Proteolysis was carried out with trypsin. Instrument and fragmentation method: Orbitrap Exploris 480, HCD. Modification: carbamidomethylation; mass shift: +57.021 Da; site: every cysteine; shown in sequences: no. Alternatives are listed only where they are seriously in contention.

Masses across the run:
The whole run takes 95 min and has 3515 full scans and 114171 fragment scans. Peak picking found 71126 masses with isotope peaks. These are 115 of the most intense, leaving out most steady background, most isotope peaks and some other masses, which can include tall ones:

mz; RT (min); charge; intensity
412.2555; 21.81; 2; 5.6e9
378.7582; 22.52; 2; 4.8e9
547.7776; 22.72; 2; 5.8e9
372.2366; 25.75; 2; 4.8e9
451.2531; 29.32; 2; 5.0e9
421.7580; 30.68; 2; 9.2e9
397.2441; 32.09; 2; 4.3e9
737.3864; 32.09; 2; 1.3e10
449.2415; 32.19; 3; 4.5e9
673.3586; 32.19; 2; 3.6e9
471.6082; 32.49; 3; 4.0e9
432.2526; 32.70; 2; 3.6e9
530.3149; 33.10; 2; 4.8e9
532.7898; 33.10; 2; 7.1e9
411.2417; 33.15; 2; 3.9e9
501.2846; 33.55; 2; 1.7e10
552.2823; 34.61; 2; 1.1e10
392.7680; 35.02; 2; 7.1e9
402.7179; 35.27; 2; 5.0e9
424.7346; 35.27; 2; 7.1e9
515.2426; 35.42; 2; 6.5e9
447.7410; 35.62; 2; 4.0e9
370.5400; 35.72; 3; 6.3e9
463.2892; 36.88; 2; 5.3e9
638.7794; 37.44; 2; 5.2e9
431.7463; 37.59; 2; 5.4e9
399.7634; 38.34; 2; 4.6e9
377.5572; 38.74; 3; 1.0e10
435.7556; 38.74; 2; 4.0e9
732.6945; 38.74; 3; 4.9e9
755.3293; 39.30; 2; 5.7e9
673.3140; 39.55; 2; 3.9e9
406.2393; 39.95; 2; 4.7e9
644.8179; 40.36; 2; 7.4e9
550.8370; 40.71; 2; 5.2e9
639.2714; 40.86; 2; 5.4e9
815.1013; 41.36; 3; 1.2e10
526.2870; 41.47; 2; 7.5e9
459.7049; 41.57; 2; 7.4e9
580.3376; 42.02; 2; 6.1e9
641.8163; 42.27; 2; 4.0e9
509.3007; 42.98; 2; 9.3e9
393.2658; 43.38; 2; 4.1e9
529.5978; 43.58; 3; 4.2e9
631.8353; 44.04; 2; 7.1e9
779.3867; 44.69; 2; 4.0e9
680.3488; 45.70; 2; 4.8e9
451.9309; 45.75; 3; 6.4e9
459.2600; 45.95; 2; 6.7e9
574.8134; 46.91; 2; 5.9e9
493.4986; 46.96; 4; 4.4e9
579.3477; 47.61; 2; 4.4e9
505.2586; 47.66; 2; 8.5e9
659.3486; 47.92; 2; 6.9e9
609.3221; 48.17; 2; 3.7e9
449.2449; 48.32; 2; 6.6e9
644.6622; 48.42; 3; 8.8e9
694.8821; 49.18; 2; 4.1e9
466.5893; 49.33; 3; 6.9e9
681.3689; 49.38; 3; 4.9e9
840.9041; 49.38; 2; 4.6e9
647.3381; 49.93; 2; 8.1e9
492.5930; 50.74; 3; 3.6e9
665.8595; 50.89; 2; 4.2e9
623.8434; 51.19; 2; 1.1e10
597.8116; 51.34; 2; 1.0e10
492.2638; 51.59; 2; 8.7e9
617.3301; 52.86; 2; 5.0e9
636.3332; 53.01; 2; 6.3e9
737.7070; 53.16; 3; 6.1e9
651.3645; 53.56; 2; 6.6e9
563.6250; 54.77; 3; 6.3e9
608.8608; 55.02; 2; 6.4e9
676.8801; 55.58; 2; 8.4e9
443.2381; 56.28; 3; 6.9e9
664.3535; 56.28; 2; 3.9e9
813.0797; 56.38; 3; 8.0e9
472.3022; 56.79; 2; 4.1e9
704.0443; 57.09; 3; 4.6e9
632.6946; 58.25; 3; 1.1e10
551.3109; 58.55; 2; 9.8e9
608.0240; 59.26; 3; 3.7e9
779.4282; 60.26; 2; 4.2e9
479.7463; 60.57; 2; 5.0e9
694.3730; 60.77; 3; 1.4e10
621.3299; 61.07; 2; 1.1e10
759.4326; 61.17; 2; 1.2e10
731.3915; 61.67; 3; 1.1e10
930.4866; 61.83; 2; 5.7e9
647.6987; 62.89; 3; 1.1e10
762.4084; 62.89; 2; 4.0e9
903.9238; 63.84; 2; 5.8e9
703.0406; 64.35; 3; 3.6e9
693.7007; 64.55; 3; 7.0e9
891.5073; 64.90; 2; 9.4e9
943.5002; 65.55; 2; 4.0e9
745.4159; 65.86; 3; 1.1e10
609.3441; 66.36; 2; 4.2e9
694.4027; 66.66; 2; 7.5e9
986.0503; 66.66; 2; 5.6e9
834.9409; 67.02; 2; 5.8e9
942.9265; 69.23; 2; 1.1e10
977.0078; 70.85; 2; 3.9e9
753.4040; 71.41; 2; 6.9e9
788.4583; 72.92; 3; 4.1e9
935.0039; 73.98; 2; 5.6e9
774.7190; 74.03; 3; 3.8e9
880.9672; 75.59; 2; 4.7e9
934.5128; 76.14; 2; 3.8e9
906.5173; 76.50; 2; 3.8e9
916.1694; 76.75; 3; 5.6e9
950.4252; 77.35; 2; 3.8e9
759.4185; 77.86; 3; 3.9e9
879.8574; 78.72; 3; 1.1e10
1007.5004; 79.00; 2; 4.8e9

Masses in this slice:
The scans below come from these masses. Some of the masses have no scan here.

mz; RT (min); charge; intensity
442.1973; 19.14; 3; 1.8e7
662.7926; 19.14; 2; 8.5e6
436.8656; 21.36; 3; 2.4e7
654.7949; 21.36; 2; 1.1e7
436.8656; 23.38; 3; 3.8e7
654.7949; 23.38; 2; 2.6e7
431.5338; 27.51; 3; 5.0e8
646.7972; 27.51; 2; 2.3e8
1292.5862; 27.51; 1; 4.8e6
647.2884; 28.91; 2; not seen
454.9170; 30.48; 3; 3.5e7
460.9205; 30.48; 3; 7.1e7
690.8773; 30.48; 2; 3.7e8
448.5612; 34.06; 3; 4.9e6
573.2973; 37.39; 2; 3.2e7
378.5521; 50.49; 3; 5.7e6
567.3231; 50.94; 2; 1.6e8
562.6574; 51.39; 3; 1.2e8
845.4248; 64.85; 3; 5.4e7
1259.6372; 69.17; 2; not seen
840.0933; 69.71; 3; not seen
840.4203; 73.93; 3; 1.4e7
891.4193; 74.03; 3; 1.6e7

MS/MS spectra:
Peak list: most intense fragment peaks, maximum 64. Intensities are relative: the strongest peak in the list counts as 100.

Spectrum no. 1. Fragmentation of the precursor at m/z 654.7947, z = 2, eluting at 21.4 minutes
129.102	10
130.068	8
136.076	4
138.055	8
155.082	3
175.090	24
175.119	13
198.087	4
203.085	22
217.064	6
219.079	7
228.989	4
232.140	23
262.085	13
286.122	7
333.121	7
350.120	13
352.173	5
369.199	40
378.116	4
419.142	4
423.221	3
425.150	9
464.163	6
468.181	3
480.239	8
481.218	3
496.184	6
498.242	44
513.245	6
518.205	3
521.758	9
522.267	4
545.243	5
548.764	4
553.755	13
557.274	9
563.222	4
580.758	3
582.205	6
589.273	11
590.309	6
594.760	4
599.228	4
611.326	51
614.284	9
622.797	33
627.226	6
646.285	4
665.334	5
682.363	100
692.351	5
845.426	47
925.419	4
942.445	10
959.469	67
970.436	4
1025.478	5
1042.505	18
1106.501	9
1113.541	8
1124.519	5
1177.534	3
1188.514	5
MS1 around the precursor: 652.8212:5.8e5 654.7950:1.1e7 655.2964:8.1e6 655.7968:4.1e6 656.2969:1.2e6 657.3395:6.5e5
Candidate peptides:
1) MAM[Oxidation]NYAIEHGR: 99%
Annotated peaks:
- Imm-Y, 136.076
- a2, 175.090
- y1, 175.119
- b2, 203.085
- internal AM[Oxidation], 219.079
- y2, 232.140
- internal M[Oxidation]N, 262.085
- b3-CH4SO, 286.122
- internal AM[Oxidation]N, 333.121
- b3, 350.120
- y3-NH3, 352.173
- y3, 369.199
- y7 2+, 423.221
- internal M[Oxidation]NY, 425.150
- b4, 464.163
- y8 2+, 480.239
- y4-NH3, 481.218
- internal AM[Oxidation]NY, 496.184
- y4, 498.242
- y9-CH4SO 2+, 521.758
- y9-NH3 2+, 545.243
- y9 2+, 553.755
- y10-CH4SO 2+, 557.274
- y10-NH3 2+, 580.758
- y10 2+, 589.273
- a5, 599.228
- y5, 611.326
- prec-CH4SO 2+, 622.797
- b5, 627.226
- prec-NH3 2+, 646.285
- y6-NH3, 665.334
- y6, 682.363
- y7, 845.426
- y8-NH3, 942.445
- y8, 959.469
- y9-CH4SO, 1042.505
- y9, 1106.501
- y10-CH4SO, 1113.541
- y10, 1177.534

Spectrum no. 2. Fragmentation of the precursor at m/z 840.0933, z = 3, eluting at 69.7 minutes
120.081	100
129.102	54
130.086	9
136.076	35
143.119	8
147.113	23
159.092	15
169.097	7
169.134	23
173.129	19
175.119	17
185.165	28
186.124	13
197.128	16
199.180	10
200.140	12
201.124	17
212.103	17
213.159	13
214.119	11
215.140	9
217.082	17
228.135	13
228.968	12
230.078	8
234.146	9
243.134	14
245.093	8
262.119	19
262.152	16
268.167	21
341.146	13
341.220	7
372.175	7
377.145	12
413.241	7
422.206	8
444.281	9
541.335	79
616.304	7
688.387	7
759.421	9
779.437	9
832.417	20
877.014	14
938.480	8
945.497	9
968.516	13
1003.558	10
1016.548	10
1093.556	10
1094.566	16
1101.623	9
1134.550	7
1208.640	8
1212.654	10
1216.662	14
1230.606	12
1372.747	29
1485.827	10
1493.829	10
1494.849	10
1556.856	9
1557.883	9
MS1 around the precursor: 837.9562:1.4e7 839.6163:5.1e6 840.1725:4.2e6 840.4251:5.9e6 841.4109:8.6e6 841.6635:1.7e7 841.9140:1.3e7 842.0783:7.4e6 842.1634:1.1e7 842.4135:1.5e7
Candidate peptides:
1) FNDSMGNPVAIGVDFGDKIPPLSK: 99%
Annotated peaks:
- Imm-F, 120.081
- y1-H2O, 129.102
- y1-NH3, 130.086
- y1, 147.113
- y2, 234.146
- b2-NH3, 245.093
- b2, 262.119
- internal PVA, 268.167
- internal VAIG, 341.220
- b3, 377.145
- y4, 444.281
- y5, 541.335
- y17 2+, 877.014
- y10, 1101.623
- b22-NH3 2+, 1134.550
- y11, 1216.662
- y13, 1372.747
- y14, 1485.827
- y15, 1556.856

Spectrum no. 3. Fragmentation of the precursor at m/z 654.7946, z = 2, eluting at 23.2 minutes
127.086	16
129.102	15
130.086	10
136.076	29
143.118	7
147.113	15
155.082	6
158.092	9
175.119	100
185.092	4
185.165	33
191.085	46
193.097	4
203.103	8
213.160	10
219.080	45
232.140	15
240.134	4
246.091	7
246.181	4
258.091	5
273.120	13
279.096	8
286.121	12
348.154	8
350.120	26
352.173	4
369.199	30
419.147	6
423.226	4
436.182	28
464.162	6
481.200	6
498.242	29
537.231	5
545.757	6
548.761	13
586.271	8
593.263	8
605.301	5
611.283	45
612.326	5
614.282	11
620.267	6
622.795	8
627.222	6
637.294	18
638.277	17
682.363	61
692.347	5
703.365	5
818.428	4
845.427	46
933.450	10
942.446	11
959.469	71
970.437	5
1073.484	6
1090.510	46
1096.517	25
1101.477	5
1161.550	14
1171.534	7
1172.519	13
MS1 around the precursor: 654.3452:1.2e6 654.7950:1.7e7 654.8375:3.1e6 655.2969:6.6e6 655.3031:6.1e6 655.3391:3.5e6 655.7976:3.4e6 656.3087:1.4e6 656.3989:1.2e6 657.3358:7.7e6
Same precursor as scan 1, but 2 min later. A modification may sit on another residue here, which would move the fragments between the two sites. The peaks in common include that scan's b5, y1, y2, y3, y4, y6, y7 and y8.
Candidate peptides:
1) M[Oxidation]AMNYAIEHGR: 99%
Annotated peaks:
- Imm-Y, 136.076
- b2-CH4SO, 155.082
- y1-NH3, 158.092
- y1, 175.119
- a2, 191.085
- b2, 219.080
- y2, 232.140
- internal MN, 246.091
- b3-CH4SO, 286.121
- b3, 350.120
- y3-NH3, 352.173
- y3, 369.199
- b4, 464.162
- y4, 498.242
- y9 2+, 545.757
- prec-CH4SO 2+, 622.795
- b5, 627.222
- y6, 682.363
- y7, 845.427
- y8-NH3, 942.446
- y8, 959.469
- y9-NH3, 1073.484
- y9, 1090.510
- y10, 1161.550

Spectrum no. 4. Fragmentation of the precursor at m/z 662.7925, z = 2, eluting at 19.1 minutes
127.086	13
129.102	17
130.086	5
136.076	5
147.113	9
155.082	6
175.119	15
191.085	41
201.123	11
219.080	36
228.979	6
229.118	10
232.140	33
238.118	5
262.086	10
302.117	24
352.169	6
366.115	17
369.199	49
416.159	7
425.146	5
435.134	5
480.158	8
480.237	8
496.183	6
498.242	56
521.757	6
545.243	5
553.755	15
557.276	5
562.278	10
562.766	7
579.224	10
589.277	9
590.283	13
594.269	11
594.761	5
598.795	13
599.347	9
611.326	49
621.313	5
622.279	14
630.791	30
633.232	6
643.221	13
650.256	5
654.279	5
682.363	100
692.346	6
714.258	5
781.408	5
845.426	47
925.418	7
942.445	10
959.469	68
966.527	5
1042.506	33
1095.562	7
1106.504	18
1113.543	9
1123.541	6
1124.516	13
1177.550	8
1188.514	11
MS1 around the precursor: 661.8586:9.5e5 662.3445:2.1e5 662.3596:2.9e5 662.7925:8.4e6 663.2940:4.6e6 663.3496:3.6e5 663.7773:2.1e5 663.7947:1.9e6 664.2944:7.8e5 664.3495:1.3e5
Against scan 1, this peptide measures about 16.00 Da heavier. Shared peaks include that scan's y6, y7, y8, y8 2+, y9, y9 2+, y10 and y10 2+. Moved by the same mass: that scan's b2 to 219.080, b3 to 366.115, b4 to 480.158, b5 to 643.221.
Candidate peptides:
1) M[Oxidation]AM[Oxidation]NYAIEHGR: 99%
Annotated peaks:
- Imm-Y, 136.076
- b2-CH4SO, 155.082
- y1, 175.119
- a2, 191.085
- b2, 219.080
- y2, 232.140
- internal M[Oxidation]N, 262.086
- b3-CH4SO, 302.117
- y3-NH3, 352.169
- b3, 366.115
- y3, 369.199
- b4-CH4SO, 416.159
- internal M[Oxidation]NY, 425.146
- b4, 480.158
- y8 2+, 480.237
- internal AM[Oxidation]NY, 496.183
- y4, 498.242
- y9-CH4SO 2+, 521.757
- y9-NH3 2+, 545.243
- y9 2+, 553.755
- y10-CH4SO 2+, 557.276
- b5-CH4SO, 579.224
- y10 2+, 589.277
- y5, 611.326
- prec-CH4SO 2+, 630.791
- b5, 643.221
- b6-CH4SO, 650.256
- prec-NH3 2+, 654.279
- y6, 682.363
- b6, 714.258
- y7, 845.426
- y8-NH3, 942.445
- y8, 959.469
- y9-CH4SO, 1042.506
- y9, 1106.504
- y10-CH4SO, 1113.543
- y10, 1177.550

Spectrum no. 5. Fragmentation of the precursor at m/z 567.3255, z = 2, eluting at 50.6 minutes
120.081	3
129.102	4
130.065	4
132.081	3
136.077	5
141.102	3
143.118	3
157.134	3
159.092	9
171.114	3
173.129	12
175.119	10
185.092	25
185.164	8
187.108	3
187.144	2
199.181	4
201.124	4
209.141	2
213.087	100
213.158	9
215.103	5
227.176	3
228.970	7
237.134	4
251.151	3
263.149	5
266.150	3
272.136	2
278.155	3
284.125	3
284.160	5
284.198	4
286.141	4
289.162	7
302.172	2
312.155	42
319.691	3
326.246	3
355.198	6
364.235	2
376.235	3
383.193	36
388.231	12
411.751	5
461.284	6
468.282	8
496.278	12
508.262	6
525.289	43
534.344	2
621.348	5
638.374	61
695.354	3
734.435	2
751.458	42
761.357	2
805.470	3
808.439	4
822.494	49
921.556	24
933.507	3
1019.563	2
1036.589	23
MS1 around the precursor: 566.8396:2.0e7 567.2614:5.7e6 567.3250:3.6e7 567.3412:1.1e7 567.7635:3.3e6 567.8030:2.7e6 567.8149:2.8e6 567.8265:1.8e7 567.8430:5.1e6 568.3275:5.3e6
Candidate peptides:
1) PDVAIIHVNR: 99%
Annotated peaks:
- internal VA-CO, 143.118
- internal VA, 171.114
- y1, 175.119
- a2, 185.092
- internal DV-CO, 187.108
- internal II-CO, 199.181
- internal HV-CO, 209.141
- b2, 213.087
- internal DV, 215.103
- internal II, 227.176
- internal HV, 237.134
- internal IH, 251.151
- y2-NH3, 272.136
- a3, 284.160
- internal VAI, 284.198
- internal DVA, 286.141
- y2, 289.162
- b3, 312.155
- y5 2+, 319.691
- a4, 355.198
- internal IIH, 364.235
- y6 2+, 376.235
- b4, 383.193
- y3, 388.231
- y7 2+, 411.751
- y8 2+, 461.284
- a5, 468.282
- b5, 496.278
- y4-NH3, 508.262
- y4, 525.289
- y5-NH3, 621.348
- y5, 638.374
- y6-NH3, 734.435
- y6, 751.458
- y7-NH3, 805.470
- y7, 822.494
- y8, 921.556
- y9-NH3, 1019.563
- y9, 1036.589

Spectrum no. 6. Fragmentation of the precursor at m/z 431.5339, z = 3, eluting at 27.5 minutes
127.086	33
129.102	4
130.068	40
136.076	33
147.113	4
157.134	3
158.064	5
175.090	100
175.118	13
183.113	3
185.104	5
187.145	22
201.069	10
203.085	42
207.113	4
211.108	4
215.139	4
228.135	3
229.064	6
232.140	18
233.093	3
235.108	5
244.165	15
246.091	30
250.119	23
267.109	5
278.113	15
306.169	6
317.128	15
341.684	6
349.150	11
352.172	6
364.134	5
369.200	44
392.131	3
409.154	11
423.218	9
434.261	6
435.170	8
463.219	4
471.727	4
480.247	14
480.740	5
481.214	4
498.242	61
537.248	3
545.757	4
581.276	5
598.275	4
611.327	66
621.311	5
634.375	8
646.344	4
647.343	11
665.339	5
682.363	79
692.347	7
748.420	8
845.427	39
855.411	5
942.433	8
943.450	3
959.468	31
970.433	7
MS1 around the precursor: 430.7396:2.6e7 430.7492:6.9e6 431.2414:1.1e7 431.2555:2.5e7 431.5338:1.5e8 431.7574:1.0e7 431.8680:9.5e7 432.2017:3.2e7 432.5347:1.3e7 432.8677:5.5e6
Against scan 3, this peptide measures about 15.99 Da lighter. Shared peaks include that scan's y1, y2, y3, y4, y6, y7, y8 and y9 2+. Shifted by that mass: scan 3's b2 to 203.085.
Candidate peptides:
1) MAMNYAIEHGR: 99%
Annotated peaks:
- Imm-Y, 136.076
- a2, 175.090
- y1, 175.118
- y3 2+, 185.104
- b2, 203.085
- internal YA-CO, 207.113
- y2, 232.140
- internal YA, 235.108
- internal MN, 246.091
- internal NY-CO, 250.119
- internal EH, 267.109
- internal NY, 278.113
- y5 2+, 306.169
- internal AMN, 317.128
- y6 2+, 341.684
- internal NYA, 349.150
- y3-NH3, 352.172
- y3, 369.200
- internal MNY, 409.154
- y7 2+, 423.218
- y8-NH3 2+, 471.727
- y4-NH3, 481.214
- y4, 498.242
- y9-NH3 2+, 537.248
- y9 2+, 545.757
- y10 2+, 581.276
- y5, 611.327
- y6-NH3, 665.339
- y6, 682.363
- y7, 845.427
- y8-NH3, 942.433
- y8, 959.468

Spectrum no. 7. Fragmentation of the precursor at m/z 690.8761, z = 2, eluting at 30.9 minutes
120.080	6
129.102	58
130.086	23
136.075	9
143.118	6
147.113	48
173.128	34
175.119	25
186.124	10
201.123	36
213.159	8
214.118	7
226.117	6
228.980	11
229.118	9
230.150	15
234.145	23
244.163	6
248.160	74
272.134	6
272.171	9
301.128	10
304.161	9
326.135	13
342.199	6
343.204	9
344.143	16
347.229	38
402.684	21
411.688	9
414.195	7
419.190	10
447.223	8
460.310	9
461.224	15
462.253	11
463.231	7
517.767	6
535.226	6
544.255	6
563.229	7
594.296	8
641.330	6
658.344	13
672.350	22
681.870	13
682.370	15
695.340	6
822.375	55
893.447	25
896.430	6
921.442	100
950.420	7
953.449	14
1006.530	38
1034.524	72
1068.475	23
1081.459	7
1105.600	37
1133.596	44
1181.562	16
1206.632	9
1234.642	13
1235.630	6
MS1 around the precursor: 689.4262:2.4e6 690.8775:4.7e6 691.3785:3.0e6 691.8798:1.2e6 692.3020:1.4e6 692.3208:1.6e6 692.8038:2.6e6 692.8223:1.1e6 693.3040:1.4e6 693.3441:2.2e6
Candidate peptides:
1) RDSFTGTGVIVTK: 99%
Annotated peaks:
- Imm-F, 120.080
- y1-H2O, 129.102
- y1-NH3, 130.086
- y1, 147.113
- internal VT-CO, 173.128
- internal VT, 201.123
- internal VI, 213.159
- y2-H2O, 230.150
- y2, 248.160
- b2, 272.134
- y3, 347.229
- b8-H2O 2+, 402.684
- b8 2+, 411.688
- y4, 460.310
- b9 2+, 461.224
- b10 2+, 517.767
- prec-H2O 2+, 681.870
- prec-NH3 2+, 682.370
- b8, 822.375
- a9, 893.447
- b9, 921.442
- a10, 1006.530
- b10, 1034.524
- a11, 1105.600
- b11, 1133.596
- y12-H2O, 1206.632
- b12, 1234.642

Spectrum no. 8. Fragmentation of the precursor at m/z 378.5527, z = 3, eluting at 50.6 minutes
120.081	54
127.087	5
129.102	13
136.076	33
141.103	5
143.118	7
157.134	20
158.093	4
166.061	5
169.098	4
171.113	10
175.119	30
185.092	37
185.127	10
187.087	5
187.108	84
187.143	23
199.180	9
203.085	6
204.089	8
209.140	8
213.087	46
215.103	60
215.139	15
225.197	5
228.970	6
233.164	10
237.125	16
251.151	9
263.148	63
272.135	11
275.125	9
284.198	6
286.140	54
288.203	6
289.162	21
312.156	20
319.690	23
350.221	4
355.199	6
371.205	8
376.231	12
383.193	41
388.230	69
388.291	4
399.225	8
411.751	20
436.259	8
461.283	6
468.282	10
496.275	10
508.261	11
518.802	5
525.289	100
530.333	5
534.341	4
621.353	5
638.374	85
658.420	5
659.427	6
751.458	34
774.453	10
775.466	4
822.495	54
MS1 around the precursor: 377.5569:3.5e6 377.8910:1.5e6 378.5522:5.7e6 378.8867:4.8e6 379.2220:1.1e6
Same neutral mass as scan 5, in a different charge state and at about the same time. The peaks in common include that scan's y4, y5, y5 2+, y6, y6 2+, y7, y7 2+ and y8 2+.
Candidate peptides:
1) PDVAIIHVNR: 99%
Annotated peaks:
- internal VA-CO, 143.118
- internal AI-CO, 157.134
- y1-NH3, 158.093
- internal VA, 171.113
- y1, 175.119
- a2, 185.092
- internal AI, 185.127
- internal DV-CO, 187.108
- b2, 213.087
- internal DV, 215.103
- internal IH, 251.151
- y4 2+, 263.148
- y2-NH3, 272.135
- internal VAI, 284.198
- internal DVA, 286.140
- y2, 289.162
- b3, 312.156
- y5 2+, 319.690
- internal IHV, 350.221
- a4, 355.199
- y3-NH3, 371.205
- y6 2+, 376.231
- b4, 383.193
- y3, 388.230
- internal DVAI, 399.225
- y7 2+, 411.751
- y8 2+, 461.283
- a5, 468.282
- b5, 496.275
- y4-NH3, 508.261
- y9 2+, 518.802
- y4, 525.289
- y5-NH3, 621.353
- y5, 638.374
- y6, 751.458
- y7, 822.495

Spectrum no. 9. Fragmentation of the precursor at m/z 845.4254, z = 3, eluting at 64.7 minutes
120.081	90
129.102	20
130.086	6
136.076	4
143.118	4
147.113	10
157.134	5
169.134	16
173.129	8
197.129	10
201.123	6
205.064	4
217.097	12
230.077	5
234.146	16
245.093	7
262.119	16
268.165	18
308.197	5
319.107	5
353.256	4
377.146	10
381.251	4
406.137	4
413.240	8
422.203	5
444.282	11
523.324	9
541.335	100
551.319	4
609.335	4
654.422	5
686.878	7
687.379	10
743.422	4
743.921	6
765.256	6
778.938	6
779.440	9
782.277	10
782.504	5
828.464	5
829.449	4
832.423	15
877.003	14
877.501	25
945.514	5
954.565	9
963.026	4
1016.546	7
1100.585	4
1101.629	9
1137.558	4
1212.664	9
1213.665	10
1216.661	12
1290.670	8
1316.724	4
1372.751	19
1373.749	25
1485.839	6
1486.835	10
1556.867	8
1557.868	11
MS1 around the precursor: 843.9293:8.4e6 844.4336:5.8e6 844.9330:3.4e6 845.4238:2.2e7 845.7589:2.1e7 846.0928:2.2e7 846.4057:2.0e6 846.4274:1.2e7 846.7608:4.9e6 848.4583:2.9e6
Compared with scan 2, this peptide measures about 16.00 Da heavier. Recurring here: that scan's y4, y5, y10, y11, y13, y14, y15 and y17 2+.
Candidate peptides:
1) FNDSM[Oxidation]GNPVAIGVDFGDKIPPLSK: 99%
Annotated peaks:
- Imm-F, 120.081
- y1-H2O, 129.102
- y1-NH3, 130.086
- y1, 147.113
- internal PV-CO, 169.134
- internal LS-CO, 173.129
- internal PV, 197.129
- internal LS, 201.123
- internal M[Oxidation]G, 205.064
- internal ND, 230.077
- y2, 234.146
- b2-NH3, 245.093
- b2, 262.119
- internal PVA, 268.165
- internal IPP, 308.197
- internal M[Oxidation]GN, 319.107
- b3, 377.146
- internal PVAI, 381.251
- internal SM[Oxidation]GN, 406.137
- y4, 444.282
- y5-H2O, 523.324
- y5, 541.335
- y10 2+, 551.319
- y6, 654.422
- y13 2+, 686.878
- y13 2+ isotope, 687.379
- y14 2+, 743.422
- y14 2+ isotope, 743.921
- b7-NH3, 765.256
- y15 2+, 778.938
- y15 2+ isotope, 779.440
- b7, 782.277
- y16 2+, 828.464
- y17 2+, 877.003
- y17 2+ isotope, 877.501
- y9, 954.565
- y10, 1101.629
- y11, 1216.661
- y13, 1372.751
- y13 isotope, 1373.749
- y14, 1485.839
- y14 isotope, 1486.835
- y15, 1556.867
- y15 isotope, 1557.868

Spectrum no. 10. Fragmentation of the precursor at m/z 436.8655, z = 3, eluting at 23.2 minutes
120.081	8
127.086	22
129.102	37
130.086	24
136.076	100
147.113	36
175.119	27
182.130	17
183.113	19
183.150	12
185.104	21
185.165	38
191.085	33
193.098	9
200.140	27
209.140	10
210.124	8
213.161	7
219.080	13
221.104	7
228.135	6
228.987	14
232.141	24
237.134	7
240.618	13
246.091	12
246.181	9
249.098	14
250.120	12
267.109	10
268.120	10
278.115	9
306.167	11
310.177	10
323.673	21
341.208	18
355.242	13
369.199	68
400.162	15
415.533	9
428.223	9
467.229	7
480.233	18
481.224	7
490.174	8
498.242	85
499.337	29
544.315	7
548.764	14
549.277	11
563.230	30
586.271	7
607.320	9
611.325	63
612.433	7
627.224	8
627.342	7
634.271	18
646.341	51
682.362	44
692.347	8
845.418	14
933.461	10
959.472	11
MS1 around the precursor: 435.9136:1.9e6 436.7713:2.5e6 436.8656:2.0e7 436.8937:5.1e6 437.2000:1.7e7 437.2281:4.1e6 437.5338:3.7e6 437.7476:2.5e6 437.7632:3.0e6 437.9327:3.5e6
Same neutral mass as scan 3, in a different charge state and at about the same time. Recurring here: scan 3's b5, y1, y2, y3, y4, y6, y7 and y8.
Candidate peptides:
1) M[Oxidation]AMNYAIEHGR: 95%
Annotated peaks:
- Imm-Y, 136.076
- y1, 175.119
- y3 2+, 185.104
- a2, 191.085
- b2, 219.080
- y2, 232.141
- y4-H2O 2+, 240.618
- internal MN, 246.091
- internal EH-H2O, 249.098
- internal NY-CO, 250.120
- internal EH, 267.109
- internal NY, 278.115
- y5 2+, 306.167
- y3, 369.199
- b4-CH4SO, 400.162
- prec-CH4SO 3+, 415.533
- y8 2+, 480.233
- y4, 498.242
- b5-CH4SO, 563.230
- y5, 611.325
- b5, 627.224
- y6, 682.362
- y7, 845.418
- y8, 959.472

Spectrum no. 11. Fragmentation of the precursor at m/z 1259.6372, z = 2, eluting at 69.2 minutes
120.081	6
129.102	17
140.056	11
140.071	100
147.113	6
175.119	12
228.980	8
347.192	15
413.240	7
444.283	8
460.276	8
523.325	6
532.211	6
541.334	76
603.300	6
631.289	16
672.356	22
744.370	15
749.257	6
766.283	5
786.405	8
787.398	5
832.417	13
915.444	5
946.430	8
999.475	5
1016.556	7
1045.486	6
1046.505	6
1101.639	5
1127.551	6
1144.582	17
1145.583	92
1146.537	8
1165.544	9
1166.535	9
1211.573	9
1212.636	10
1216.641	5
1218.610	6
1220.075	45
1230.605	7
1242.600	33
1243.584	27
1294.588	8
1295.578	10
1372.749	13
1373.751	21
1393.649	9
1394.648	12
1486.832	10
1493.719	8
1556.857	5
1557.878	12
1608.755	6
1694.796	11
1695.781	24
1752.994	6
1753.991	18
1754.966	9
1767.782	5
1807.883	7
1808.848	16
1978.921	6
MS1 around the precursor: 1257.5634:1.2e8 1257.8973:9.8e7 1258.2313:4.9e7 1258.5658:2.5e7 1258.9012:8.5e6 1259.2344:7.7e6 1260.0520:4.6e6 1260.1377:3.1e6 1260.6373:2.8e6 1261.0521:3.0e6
Same neutral mass as scan 2, at another charge. Shared peaks include scan 2's y1, y4, y5, y10, y13 and y15.
Candidate peptides:
1) FNDSMGNPVAIGVDFGDKIPPLSK: 90%
Annotated peaks:
- Imm-F, 120.081
- y1-H2O, 129.102
- y1, 147.113
- y4, 444.283
- y5-H2O, 523.325
- y5, 541.334
- b7-NH3, 749.257
- b7, 766.283
- y10, 1101.639
- b11, 1146.537
- y13, 1372.749
- y13 isotope, 1373.751
- y15, 1556.857
- y17, 1752.994

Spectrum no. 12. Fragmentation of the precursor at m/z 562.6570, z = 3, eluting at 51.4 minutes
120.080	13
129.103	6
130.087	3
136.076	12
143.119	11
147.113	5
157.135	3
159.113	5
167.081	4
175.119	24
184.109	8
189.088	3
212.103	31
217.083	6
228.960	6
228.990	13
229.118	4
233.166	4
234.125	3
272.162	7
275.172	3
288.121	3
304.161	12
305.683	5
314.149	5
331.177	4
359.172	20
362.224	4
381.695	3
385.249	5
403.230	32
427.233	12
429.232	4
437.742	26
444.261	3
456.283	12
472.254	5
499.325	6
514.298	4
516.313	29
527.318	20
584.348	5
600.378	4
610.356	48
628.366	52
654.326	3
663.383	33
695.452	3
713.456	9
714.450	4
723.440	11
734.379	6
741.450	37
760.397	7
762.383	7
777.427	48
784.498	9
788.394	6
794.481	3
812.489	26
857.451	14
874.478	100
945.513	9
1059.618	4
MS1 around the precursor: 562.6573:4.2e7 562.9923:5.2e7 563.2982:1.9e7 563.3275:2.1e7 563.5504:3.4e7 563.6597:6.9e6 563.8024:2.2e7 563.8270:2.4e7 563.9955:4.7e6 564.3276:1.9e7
Candidate peptides:
1) K[Methyl]ELAATLAPNFIVER: 65%
2) KE[Methyl]LAATLAPNFIVER: 25%
Annotated peaks under the best match:
- Imm-F, 120.080
- y1, 175.119
- internal PN-CO, 184.109
- internal PN, 212.103
- internal VE, 229.118
- b2, 272.162
- y2, 304.161
- b6-H2O 2+, 305.683
- internal PNF, 359.172
- b7-H2O 2+, 362.224
- b3, 385.249
- y3, 403.230
- y7-NH3 2+, 429.232
- y7 2+, 437.742
- b4, 456.283
- internal PNFI, 472.254
- a5, 499.325
- y4, 516.313
- b5, 527.318
- b6-H2O, 610.356
- b6, 628.366
- y5, 663.383
- a7, 713.456
- b7-H2O, 723.440
- b7, 741.450
- y6-NH3, 760.397
- y6, 777.427
- a8, 784.498
- b8-H2O, 794.481
- b8, 812.489
- y7-NH3, 857.451
- y7, 874.478
- y8, 945.513

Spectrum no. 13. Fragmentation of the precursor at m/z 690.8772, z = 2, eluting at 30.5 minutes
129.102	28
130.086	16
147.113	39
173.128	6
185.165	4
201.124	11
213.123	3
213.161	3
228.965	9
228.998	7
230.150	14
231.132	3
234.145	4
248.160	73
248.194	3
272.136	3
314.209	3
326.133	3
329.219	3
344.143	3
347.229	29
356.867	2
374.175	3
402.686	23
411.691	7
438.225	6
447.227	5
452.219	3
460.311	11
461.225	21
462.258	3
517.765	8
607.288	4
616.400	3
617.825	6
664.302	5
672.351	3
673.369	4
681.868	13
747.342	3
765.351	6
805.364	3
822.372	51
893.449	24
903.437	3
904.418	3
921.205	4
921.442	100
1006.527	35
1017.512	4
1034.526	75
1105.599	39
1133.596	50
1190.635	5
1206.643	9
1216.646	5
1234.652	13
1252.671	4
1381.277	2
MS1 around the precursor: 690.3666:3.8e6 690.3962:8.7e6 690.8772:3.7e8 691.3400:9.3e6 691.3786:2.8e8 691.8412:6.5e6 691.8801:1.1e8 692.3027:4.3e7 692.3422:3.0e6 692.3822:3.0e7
Same precursor as scan 7 and at about the same time. Recurring here: scan 7's b10, b10 2+, b11, b12, y1, y2, y3 and y4.
Candidate peptides:
1) RDSFTGTGVIVTK: 99%
Annotated peaks:
- y1-H2O, 129.102
- y1-NH3, 130.086
- y1, 147.113
- internal VT-CO, 173.128
- internal VI-CO, 185.165
- internal VT, 201.124
- internal VI, 213.161
- y2-H2O, 230.150
- y2-NH3, 231.132
- y2, 248.160
- b2, 272.136
- internal IVT, 314.209
- y3-H2O, 329.219
- y3, 347.229
- b7-H2O 2+, 374.175
- b8-H2O 2+, 402.686
- b8 2+, 411.691
- b9-H2O 2+, 452.219
- y4, 460.311
- b9 2+, 461.225
- b10 2+, 517.765
- b5, 607.288
- y6, 616.400
- b12 2+, 617.825
- b6, 664.302
- prec-H2O 2+, 681.868
- b7-H2O, 747.342
- b7, 765.351
- b8, 822.372
- a9, 893.449
- b9-H2O, 903.437
- b9-NH3, 904.418
- b9, 921.442
- a10, 1006.527
- b10, 1034.526
- a11, 1105.599
- b11, 1133.596
- y12-H2O, 1206.643
- b12, 1234.652

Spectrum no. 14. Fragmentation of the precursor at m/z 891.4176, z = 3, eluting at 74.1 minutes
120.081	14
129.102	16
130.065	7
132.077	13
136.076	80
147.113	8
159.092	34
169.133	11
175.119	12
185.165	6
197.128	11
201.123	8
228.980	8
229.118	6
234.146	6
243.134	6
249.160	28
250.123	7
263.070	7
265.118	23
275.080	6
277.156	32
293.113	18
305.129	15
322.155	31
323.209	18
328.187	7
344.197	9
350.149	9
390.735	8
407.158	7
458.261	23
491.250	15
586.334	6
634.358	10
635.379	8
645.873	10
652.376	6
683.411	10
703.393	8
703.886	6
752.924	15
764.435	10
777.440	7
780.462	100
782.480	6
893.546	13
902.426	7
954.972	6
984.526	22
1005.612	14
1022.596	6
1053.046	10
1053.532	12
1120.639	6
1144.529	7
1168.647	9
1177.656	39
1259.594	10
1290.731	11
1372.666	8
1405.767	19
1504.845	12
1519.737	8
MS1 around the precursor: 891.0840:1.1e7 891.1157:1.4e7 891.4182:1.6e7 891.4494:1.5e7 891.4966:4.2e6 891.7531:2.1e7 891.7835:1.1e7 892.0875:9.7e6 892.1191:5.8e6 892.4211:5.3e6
Candidate peptides:
1) YENCPVFLEFLDNKYQEFTSK picked at isotope +1: 99%
Annotated peaks:
- Imm-F, 120.081
- y1-H2O, 129.102
- Imm-Y, 136.076
- y1, 147.113
- y3-H2O 2+, 159.092
- y2, 234.146
- a2, 265.118
- b2, 293.113
- internal PVF, 344.197
- b3, 407.158
- y7, 902.426
- y15 2+, 954.972
- y17 2+, 1053.046
- y10, 1259.594
- y11, 1372.666
- y12, 1519.737

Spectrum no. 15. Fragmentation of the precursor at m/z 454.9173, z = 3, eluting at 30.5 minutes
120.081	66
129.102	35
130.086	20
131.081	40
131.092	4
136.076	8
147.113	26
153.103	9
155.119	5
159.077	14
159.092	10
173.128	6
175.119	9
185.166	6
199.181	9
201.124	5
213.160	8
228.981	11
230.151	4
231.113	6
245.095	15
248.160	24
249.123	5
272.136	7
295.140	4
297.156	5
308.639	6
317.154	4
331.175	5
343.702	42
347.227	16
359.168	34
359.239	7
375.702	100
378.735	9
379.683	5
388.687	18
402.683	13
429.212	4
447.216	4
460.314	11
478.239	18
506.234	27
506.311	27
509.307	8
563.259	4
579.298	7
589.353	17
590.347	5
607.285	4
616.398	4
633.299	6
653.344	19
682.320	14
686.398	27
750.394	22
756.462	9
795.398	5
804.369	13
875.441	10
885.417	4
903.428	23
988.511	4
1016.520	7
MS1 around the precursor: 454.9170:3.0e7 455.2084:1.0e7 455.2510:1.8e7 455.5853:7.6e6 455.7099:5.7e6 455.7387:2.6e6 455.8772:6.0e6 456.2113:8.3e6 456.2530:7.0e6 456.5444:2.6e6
Against scan 7, this peptide measures about 18.01 Da lighter. The peaks in common include scan 7's b2, y1, y2, y3 and y4. Moved by the same mass, divided by the ion's charge: scan 7's b8 to 804.369, b8 2+ to 402.683, b9 to 903.428, b10 to 1016.520.
Candidate peptides:
1) RDSFTGT[Dehydrated]GVIVTK: 80%
2) RDSFT[Dehydrated]GTGVIVTK: 5%
Annotated peaks under the best match:
- Imm-F, 120.081
- y1-H2O, 129.102
- y1-NH3, 130.086
- y1, 147.113
- y2-H2O, 230.151
- y2, 248.160
- b2, 272.136
- b5-H2O 2+, 295.140
- internal GT[Dehydrated]GV, 297.156
- a3, 331.175
- y3, 347.227
- b3, 359.168
- y8 2+, 378.735
- b8 2+, 402.683
- y4, 460.314
- a4, 478.239
- b4, 506.234
- b5, 607.285
- y6, 616.398
- y8, 756.462
- b8, 804.369
- a9, 875.441
- b9-H2O, 885.417
- b9, 903.428
- b10, 1016.520

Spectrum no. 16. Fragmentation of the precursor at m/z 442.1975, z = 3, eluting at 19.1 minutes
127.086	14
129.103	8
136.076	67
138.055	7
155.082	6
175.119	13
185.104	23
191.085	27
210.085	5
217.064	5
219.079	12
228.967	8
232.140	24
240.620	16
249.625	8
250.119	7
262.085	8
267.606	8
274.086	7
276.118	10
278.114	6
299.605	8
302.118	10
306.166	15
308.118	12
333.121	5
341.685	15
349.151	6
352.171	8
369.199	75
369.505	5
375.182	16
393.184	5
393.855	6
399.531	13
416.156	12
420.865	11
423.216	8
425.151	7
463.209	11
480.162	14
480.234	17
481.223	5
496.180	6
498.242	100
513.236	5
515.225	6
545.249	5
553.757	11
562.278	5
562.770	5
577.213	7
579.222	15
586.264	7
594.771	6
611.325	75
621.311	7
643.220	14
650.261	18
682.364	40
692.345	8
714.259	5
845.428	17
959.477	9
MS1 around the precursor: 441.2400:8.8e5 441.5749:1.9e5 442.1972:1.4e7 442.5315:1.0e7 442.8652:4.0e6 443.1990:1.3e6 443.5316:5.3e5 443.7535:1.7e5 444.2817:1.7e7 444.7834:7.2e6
Same neutral mass as scan 4, at another charge and at about the same time. The peaks in common include scan 4's y3, y4, y5, y6, y7, y8, y8 2+ and y9 2+.
Candidate peptides:
1) M[Oxidation]AM[Oxidation]NYAIEHGR: 99%
Annotated peaks:
- Imm-Y, 136.076
- b2-CH4SO, 155.082
- y1, 175.119
- y3 2+, 185.104
- a2, 191.085
- b2, 219.079
- y2, 232.140
- y4-H2O 2+, 240.620
- y4 2+, 249.625
- internal NY-CO, 250.119
- internal M[Oxidation]N, 262.085
- internal NY, 278.114
- b3-CH4SO, 302.118
- y5 2+, 306.166
- internal AM[Oxidation]N, 333.121
- y6 2+, 341.685
- internal NYA, 349.151
- y3-NH3, 352.171
- y3, 369.199
- y9 3+, 369.505
- y10 3+, 393.184
- prec-CH4SO 3+, 420.865
- y7 2+, 423.216
- internal M[Oxidation]NY, 425.151
- b4, 480.162
- y8 2+, 480.234
- y4, 498.242
- y9-NH3 2+, 545.249
- y9 2+, 553.757
- b5-CH4SO, 579.222
- y5, 611.325
- b5, 643.220
- b6-CH4SO, 650.261
- y6, 682.364
- b6, 714.259
- y7, 845.428
- y8, 959.477

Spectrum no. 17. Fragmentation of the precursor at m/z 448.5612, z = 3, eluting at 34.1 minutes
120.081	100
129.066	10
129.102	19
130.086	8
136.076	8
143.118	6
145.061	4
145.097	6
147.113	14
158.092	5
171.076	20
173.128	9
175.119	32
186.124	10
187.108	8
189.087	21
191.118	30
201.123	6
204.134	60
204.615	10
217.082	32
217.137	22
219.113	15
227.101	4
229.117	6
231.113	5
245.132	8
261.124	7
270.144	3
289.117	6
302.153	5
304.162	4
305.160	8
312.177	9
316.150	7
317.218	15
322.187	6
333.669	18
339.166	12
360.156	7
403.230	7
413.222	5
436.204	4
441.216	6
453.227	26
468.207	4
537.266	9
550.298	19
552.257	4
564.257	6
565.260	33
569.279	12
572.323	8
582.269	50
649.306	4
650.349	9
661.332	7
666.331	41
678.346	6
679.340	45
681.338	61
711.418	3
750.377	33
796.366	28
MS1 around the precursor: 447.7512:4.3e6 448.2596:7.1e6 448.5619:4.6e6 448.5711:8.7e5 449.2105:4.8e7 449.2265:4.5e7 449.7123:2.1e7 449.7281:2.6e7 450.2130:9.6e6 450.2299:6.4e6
Candidate peptides:
1) PPGSPEIPQEHR: 99%
Annotated peaks:
- y1-NH3, 158.092
- y1, 175.119
- y2, 312.177
- y5 2+, 333.669
- b4, 339.166
- y3, 441.216
- a6, 537.266
- y4-NH3, 552.257
- b6, 565.260
- y4, 569.279
- y5-NH3, 649.306
- a7, 650.349
- y5, 666.331
- b7, 678.346

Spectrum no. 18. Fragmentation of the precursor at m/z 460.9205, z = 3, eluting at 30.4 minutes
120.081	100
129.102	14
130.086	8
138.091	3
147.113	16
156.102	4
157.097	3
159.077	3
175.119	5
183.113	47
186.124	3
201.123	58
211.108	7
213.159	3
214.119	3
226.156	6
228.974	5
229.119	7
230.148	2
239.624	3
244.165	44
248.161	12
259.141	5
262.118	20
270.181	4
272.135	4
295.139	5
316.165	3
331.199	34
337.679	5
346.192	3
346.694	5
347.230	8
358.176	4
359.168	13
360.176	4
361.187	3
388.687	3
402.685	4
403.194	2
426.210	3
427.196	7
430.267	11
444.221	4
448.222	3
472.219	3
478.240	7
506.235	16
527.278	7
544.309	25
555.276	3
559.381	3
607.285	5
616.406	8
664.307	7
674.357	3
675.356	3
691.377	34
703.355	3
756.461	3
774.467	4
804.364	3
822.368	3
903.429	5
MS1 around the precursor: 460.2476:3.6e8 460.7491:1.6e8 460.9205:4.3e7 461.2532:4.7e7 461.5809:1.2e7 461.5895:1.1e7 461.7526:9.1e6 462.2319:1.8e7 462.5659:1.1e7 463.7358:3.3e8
Same neutral mass as scan 13, at another charge and at about the same time. Shared peaks include scan 13's b2, b5, b6, b8, y1, y2, y3 and y6.
Candidate peptides:
1) RDSFTGTGVIVTK: 99%
Annotated peaks:
- Imm-F, 120.081
- y1-H2O, 129.102
- y1-NH3, 130.086
- y1, 147.113
- y2-H2O, 230.148
- y2, 248.161
- internal GVI, 270.181
- b2, 272.135
- b5-H2O 2+, 295.139
- y3, 347.230
- b3, 359.168
- b8-H2O 2+, 402.685
- a4, 478.240
- b4, 506.235
- y5, 559.381
- b5, 607.285
- y6, 616.406
- b6, 664.307
- y8-H2O, 756.461
- y8, 774.467
- b8-H2O, 804.364
- b8, 822.368
- b9-H2O, 903.429
Likely also present: EVFNVSPK, charge 2, m/z 460.25; its peaks: b2 229.119, y2 244.165, y3 331.199, y4 430.267, y5 544.309, y6 691.377

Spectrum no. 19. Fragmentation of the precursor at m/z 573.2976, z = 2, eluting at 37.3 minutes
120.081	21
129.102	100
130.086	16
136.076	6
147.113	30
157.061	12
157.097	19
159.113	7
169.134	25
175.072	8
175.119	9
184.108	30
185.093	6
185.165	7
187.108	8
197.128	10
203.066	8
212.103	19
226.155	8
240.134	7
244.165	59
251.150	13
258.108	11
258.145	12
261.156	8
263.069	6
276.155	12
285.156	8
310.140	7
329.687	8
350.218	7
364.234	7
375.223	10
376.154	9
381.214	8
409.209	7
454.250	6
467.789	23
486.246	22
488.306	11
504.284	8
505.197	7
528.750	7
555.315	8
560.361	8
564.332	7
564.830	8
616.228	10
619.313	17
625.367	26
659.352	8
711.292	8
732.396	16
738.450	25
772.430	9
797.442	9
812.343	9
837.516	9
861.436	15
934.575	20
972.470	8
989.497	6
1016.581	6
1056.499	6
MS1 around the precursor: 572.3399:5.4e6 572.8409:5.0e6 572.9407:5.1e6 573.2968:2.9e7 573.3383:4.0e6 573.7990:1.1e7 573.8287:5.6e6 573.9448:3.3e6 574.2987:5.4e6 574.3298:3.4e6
Candidate peptides: unidentified

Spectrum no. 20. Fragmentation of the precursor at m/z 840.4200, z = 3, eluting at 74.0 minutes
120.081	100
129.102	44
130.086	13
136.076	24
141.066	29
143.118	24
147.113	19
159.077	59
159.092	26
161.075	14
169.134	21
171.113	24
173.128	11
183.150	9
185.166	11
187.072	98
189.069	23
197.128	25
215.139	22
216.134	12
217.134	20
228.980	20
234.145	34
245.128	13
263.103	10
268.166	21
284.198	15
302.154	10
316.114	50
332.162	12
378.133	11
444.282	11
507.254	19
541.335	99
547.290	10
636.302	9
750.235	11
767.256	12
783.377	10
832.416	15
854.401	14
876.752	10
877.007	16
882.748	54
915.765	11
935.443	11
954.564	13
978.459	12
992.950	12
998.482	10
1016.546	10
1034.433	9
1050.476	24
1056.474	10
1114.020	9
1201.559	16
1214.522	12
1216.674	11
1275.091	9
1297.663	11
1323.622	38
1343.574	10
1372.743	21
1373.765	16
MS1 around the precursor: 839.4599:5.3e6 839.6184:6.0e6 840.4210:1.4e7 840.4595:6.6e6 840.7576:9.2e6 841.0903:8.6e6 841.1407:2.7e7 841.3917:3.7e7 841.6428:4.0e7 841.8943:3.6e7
Relative to scan 11, this peptide measures about 0.98 Da heavier. Recurring here: scan 11's y1, y4, y5 and y13. Shifted by that mass: scan 11's b7 to 767.256.
Candidate peptides:
1) FN[Deamidated]DSMGNPVAIGVDFGDKIPPLSK: 90%
Annotated peaks:
- Imm-F, 120.081
- y1-H2O, 129.102
- y1-NH3, 130.086
- y1, 147.113
- y2-H2O, 216.134
- y2, 234.145
- b2, 263.103
- internal PVA, 268.166
- internal VAI, 284.198
- b3, 378.133
- y4, 444.282
- y5, 541.335
- b7-NH3, 750.235
- b7, 767.256
- y17 2+, 877.007
- y9, 954.564
- b10, 1034.433
- y11, 1216.674
- y13, 1372.743

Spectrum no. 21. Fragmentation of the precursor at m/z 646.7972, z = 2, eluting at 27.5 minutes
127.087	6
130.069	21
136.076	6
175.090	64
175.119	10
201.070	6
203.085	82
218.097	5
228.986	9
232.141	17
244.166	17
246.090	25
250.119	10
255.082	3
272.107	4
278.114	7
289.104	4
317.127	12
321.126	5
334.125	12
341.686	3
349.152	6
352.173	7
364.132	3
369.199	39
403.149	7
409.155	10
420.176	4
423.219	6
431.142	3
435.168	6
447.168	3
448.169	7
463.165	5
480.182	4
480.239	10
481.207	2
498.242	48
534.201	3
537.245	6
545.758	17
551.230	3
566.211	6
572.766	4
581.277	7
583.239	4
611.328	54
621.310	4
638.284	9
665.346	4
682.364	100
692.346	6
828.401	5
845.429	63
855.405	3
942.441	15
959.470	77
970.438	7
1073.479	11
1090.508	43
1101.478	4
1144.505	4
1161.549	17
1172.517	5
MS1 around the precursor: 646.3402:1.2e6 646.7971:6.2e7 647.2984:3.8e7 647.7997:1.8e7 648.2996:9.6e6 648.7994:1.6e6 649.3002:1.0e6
The same neutral mass as scan 6, at another charge and at about the same time. Recurring here: scan 6's y5, y6, y6 2+, y7, y7 2+, y8, y9 2+ and y10 2+.
Candidate peptides:
1) MAMNYAIEHGR: 99%
Annotated peaks:
- Imm-Y, 136.076
- a2, 175.090
- y1, 175.119
- b2, 203.085
- internal MN-CO, 218.097
- y2, 232.141
- internal MN, 246.090
- internal NY-CO, 250.119
- internal NY, 278.114
- internal AMN, 317.127
- b3, 334.125
- y6 2+, 341.686
- internal NYA, 349.152
- y3-NH3, 352.173
- y3, 369.199
- internal MNY, 409.155
- a4, 420.176
- y7 2+, 423.219
- b4-NH3, 431.142
- b4, 448.169
- y8 2+, 480.239
- y4, 498.242
- y9-NH3 2+, 537.245
- y9 2+, 545.758
- b10-NH3 2+, 551.230
- y10-NH3 2+, 572.766
- y10 2+, 581.277
- y5, 611.328
- prec-NH3 2+, 638.284
- y6, 682.364
- y7-NH3, 828.401
- y7, 845.429
- y8-NH3, 942.441
- y8, 959.470
- y9-NH3, 1073.479
- y9, 1090.508
- y10, 1161.549

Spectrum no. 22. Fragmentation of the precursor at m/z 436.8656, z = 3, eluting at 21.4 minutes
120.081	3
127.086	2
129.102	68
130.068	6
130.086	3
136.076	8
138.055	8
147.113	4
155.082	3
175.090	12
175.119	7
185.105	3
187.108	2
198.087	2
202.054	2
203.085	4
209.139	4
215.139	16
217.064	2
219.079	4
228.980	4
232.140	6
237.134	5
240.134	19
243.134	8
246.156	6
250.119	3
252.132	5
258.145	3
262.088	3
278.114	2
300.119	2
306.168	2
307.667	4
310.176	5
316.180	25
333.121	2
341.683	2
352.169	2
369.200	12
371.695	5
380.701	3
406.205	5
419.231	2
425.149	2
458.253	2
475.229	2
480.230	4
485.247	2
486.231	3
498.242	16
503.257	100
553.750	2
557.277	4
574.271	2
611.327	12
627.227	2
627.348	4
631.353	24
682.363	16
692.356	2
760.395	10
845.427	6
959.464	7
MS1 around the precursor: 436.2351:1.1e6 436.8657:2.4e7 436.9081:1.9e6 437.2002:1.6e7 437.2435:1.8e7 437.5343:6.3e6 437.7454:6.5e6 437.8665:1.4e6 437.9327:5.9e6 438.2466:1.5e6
Same neutral mass as scan 1, at another charge and at about the same time. Recurring here: scan 1's y2, y3, y4, y5, y6, y7, y8 and y9 2+.
Candidate peptides:
1) MAM[Oxidation]NYAIEHGR: 70%
2) M[Oxidation]AMNYAIEHGR: 30%
Annotated peaks under the best match:
- Imm-Y, 136.076
- a2, 175.090
- y1, 175.119
- y3 2+, 185.105
- b2, 203.085
- y2, 232.140
- y5 2+, 306.168
- internal AM[Oxidation]N, 333.121
- y6 2+, 341.683
- y3-NH3, 352.169
- y3, 369.200
- internal M[Oxidation]NY, 425.149
- y4-H2O, 480.230
- y4, 498.242
- y9 2+, 553.750
- y5, 611.327
- b5, 627.227
- y6, 682.363
- y7, 845.427
- y8, 959.464

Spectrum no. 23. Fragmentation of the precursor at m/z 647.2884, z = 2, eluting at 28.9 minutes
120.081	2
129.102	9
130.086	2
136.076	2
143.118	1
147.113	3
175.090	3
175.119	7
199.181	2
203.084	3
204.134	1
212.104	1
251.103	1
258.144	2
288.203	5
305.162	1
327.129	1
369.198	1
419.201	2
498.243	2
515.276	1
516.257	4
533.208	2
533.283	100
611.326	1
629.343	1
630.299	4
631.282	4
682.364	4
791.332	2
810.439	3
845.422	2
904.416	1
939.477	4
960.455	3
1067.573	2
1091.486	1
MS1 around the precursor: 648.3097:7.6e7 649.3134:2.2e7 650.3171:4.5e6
Against scan 6, this peptide measures about 0.98 Da heavier. Recurring here: that scan's b2, y1, y3, y4, y5, y6 and y7. Shifted by that mass: scan 6's y8 to 960.455.
Candidate peptides:
1) MAMN[Deamidated]YAIEHGR: 98%
Annotated peaks:
- Imm-Y, 136.076
- a2, 175.090
- y1, 175.119
- b2, 203.084
- y3, 369.198
- y4, 498.243
- y5, 611.326
- y6, 682.364
- y7, 845.422
- y8, 960.455
- y9, 1091.486

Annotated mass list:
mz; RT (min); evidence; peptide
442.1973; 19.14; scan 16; M[Oxidation]AM[Oxidation]NYAIEHGR
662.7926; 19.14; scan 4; M[Oxidation]AM[Oxidation]NYAIEHGR
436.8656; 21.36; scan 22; MAM[Oxidation]NYAIEHGR (site uncertain)
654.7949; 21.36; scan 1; MAM[Oxidation]NYAIEHGR
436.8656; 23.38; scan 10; M[Oxidation]AMNYAIEHGR
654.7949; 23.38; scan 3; M[Oxidation]AMNYAIEHGR
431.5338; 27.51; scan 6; MAMNYAIEHGR
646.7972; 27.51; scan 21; MAMNYAIEHGR
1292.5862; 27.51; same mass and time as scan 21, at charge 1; MAMNYAIEHGR
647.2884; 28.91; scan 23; MAMN[Deamidated]YAIEHGR
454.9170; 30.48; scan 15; RDSFTGT[Dehydrated]GVIVTK (site uncertain)
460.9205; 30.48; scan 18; RDSFTGTGVIVTK
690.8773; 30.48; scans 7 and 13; RDSFTGTGVIVTK
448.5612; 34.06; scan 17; PPGSPEIPQEHR
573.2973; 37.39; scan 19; unassigned
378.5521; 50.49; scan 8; PDVAIIHVNR
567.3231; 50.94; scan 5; PDVAIIHVNR
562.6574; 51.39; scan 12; K[Methyl]ELAATLAPNFIVER (site uncertain)
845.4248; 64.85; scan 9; FNDSM[Oxidation]GNPVAIGVDFGDKIPPLSK
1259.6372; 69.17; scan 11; FNDSMGNPVAIGVDFGDKIPPLSK
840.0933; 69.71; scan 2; FNDSMGNPVAIGVDFGDKIPPLSK
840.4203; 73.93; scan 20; FN[Deamidated]DSMGNPVAIGVDFGDKIPPLSK
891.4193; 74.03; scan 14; YENCPVFLEFLDNKYQEFTSK picked at isotope +1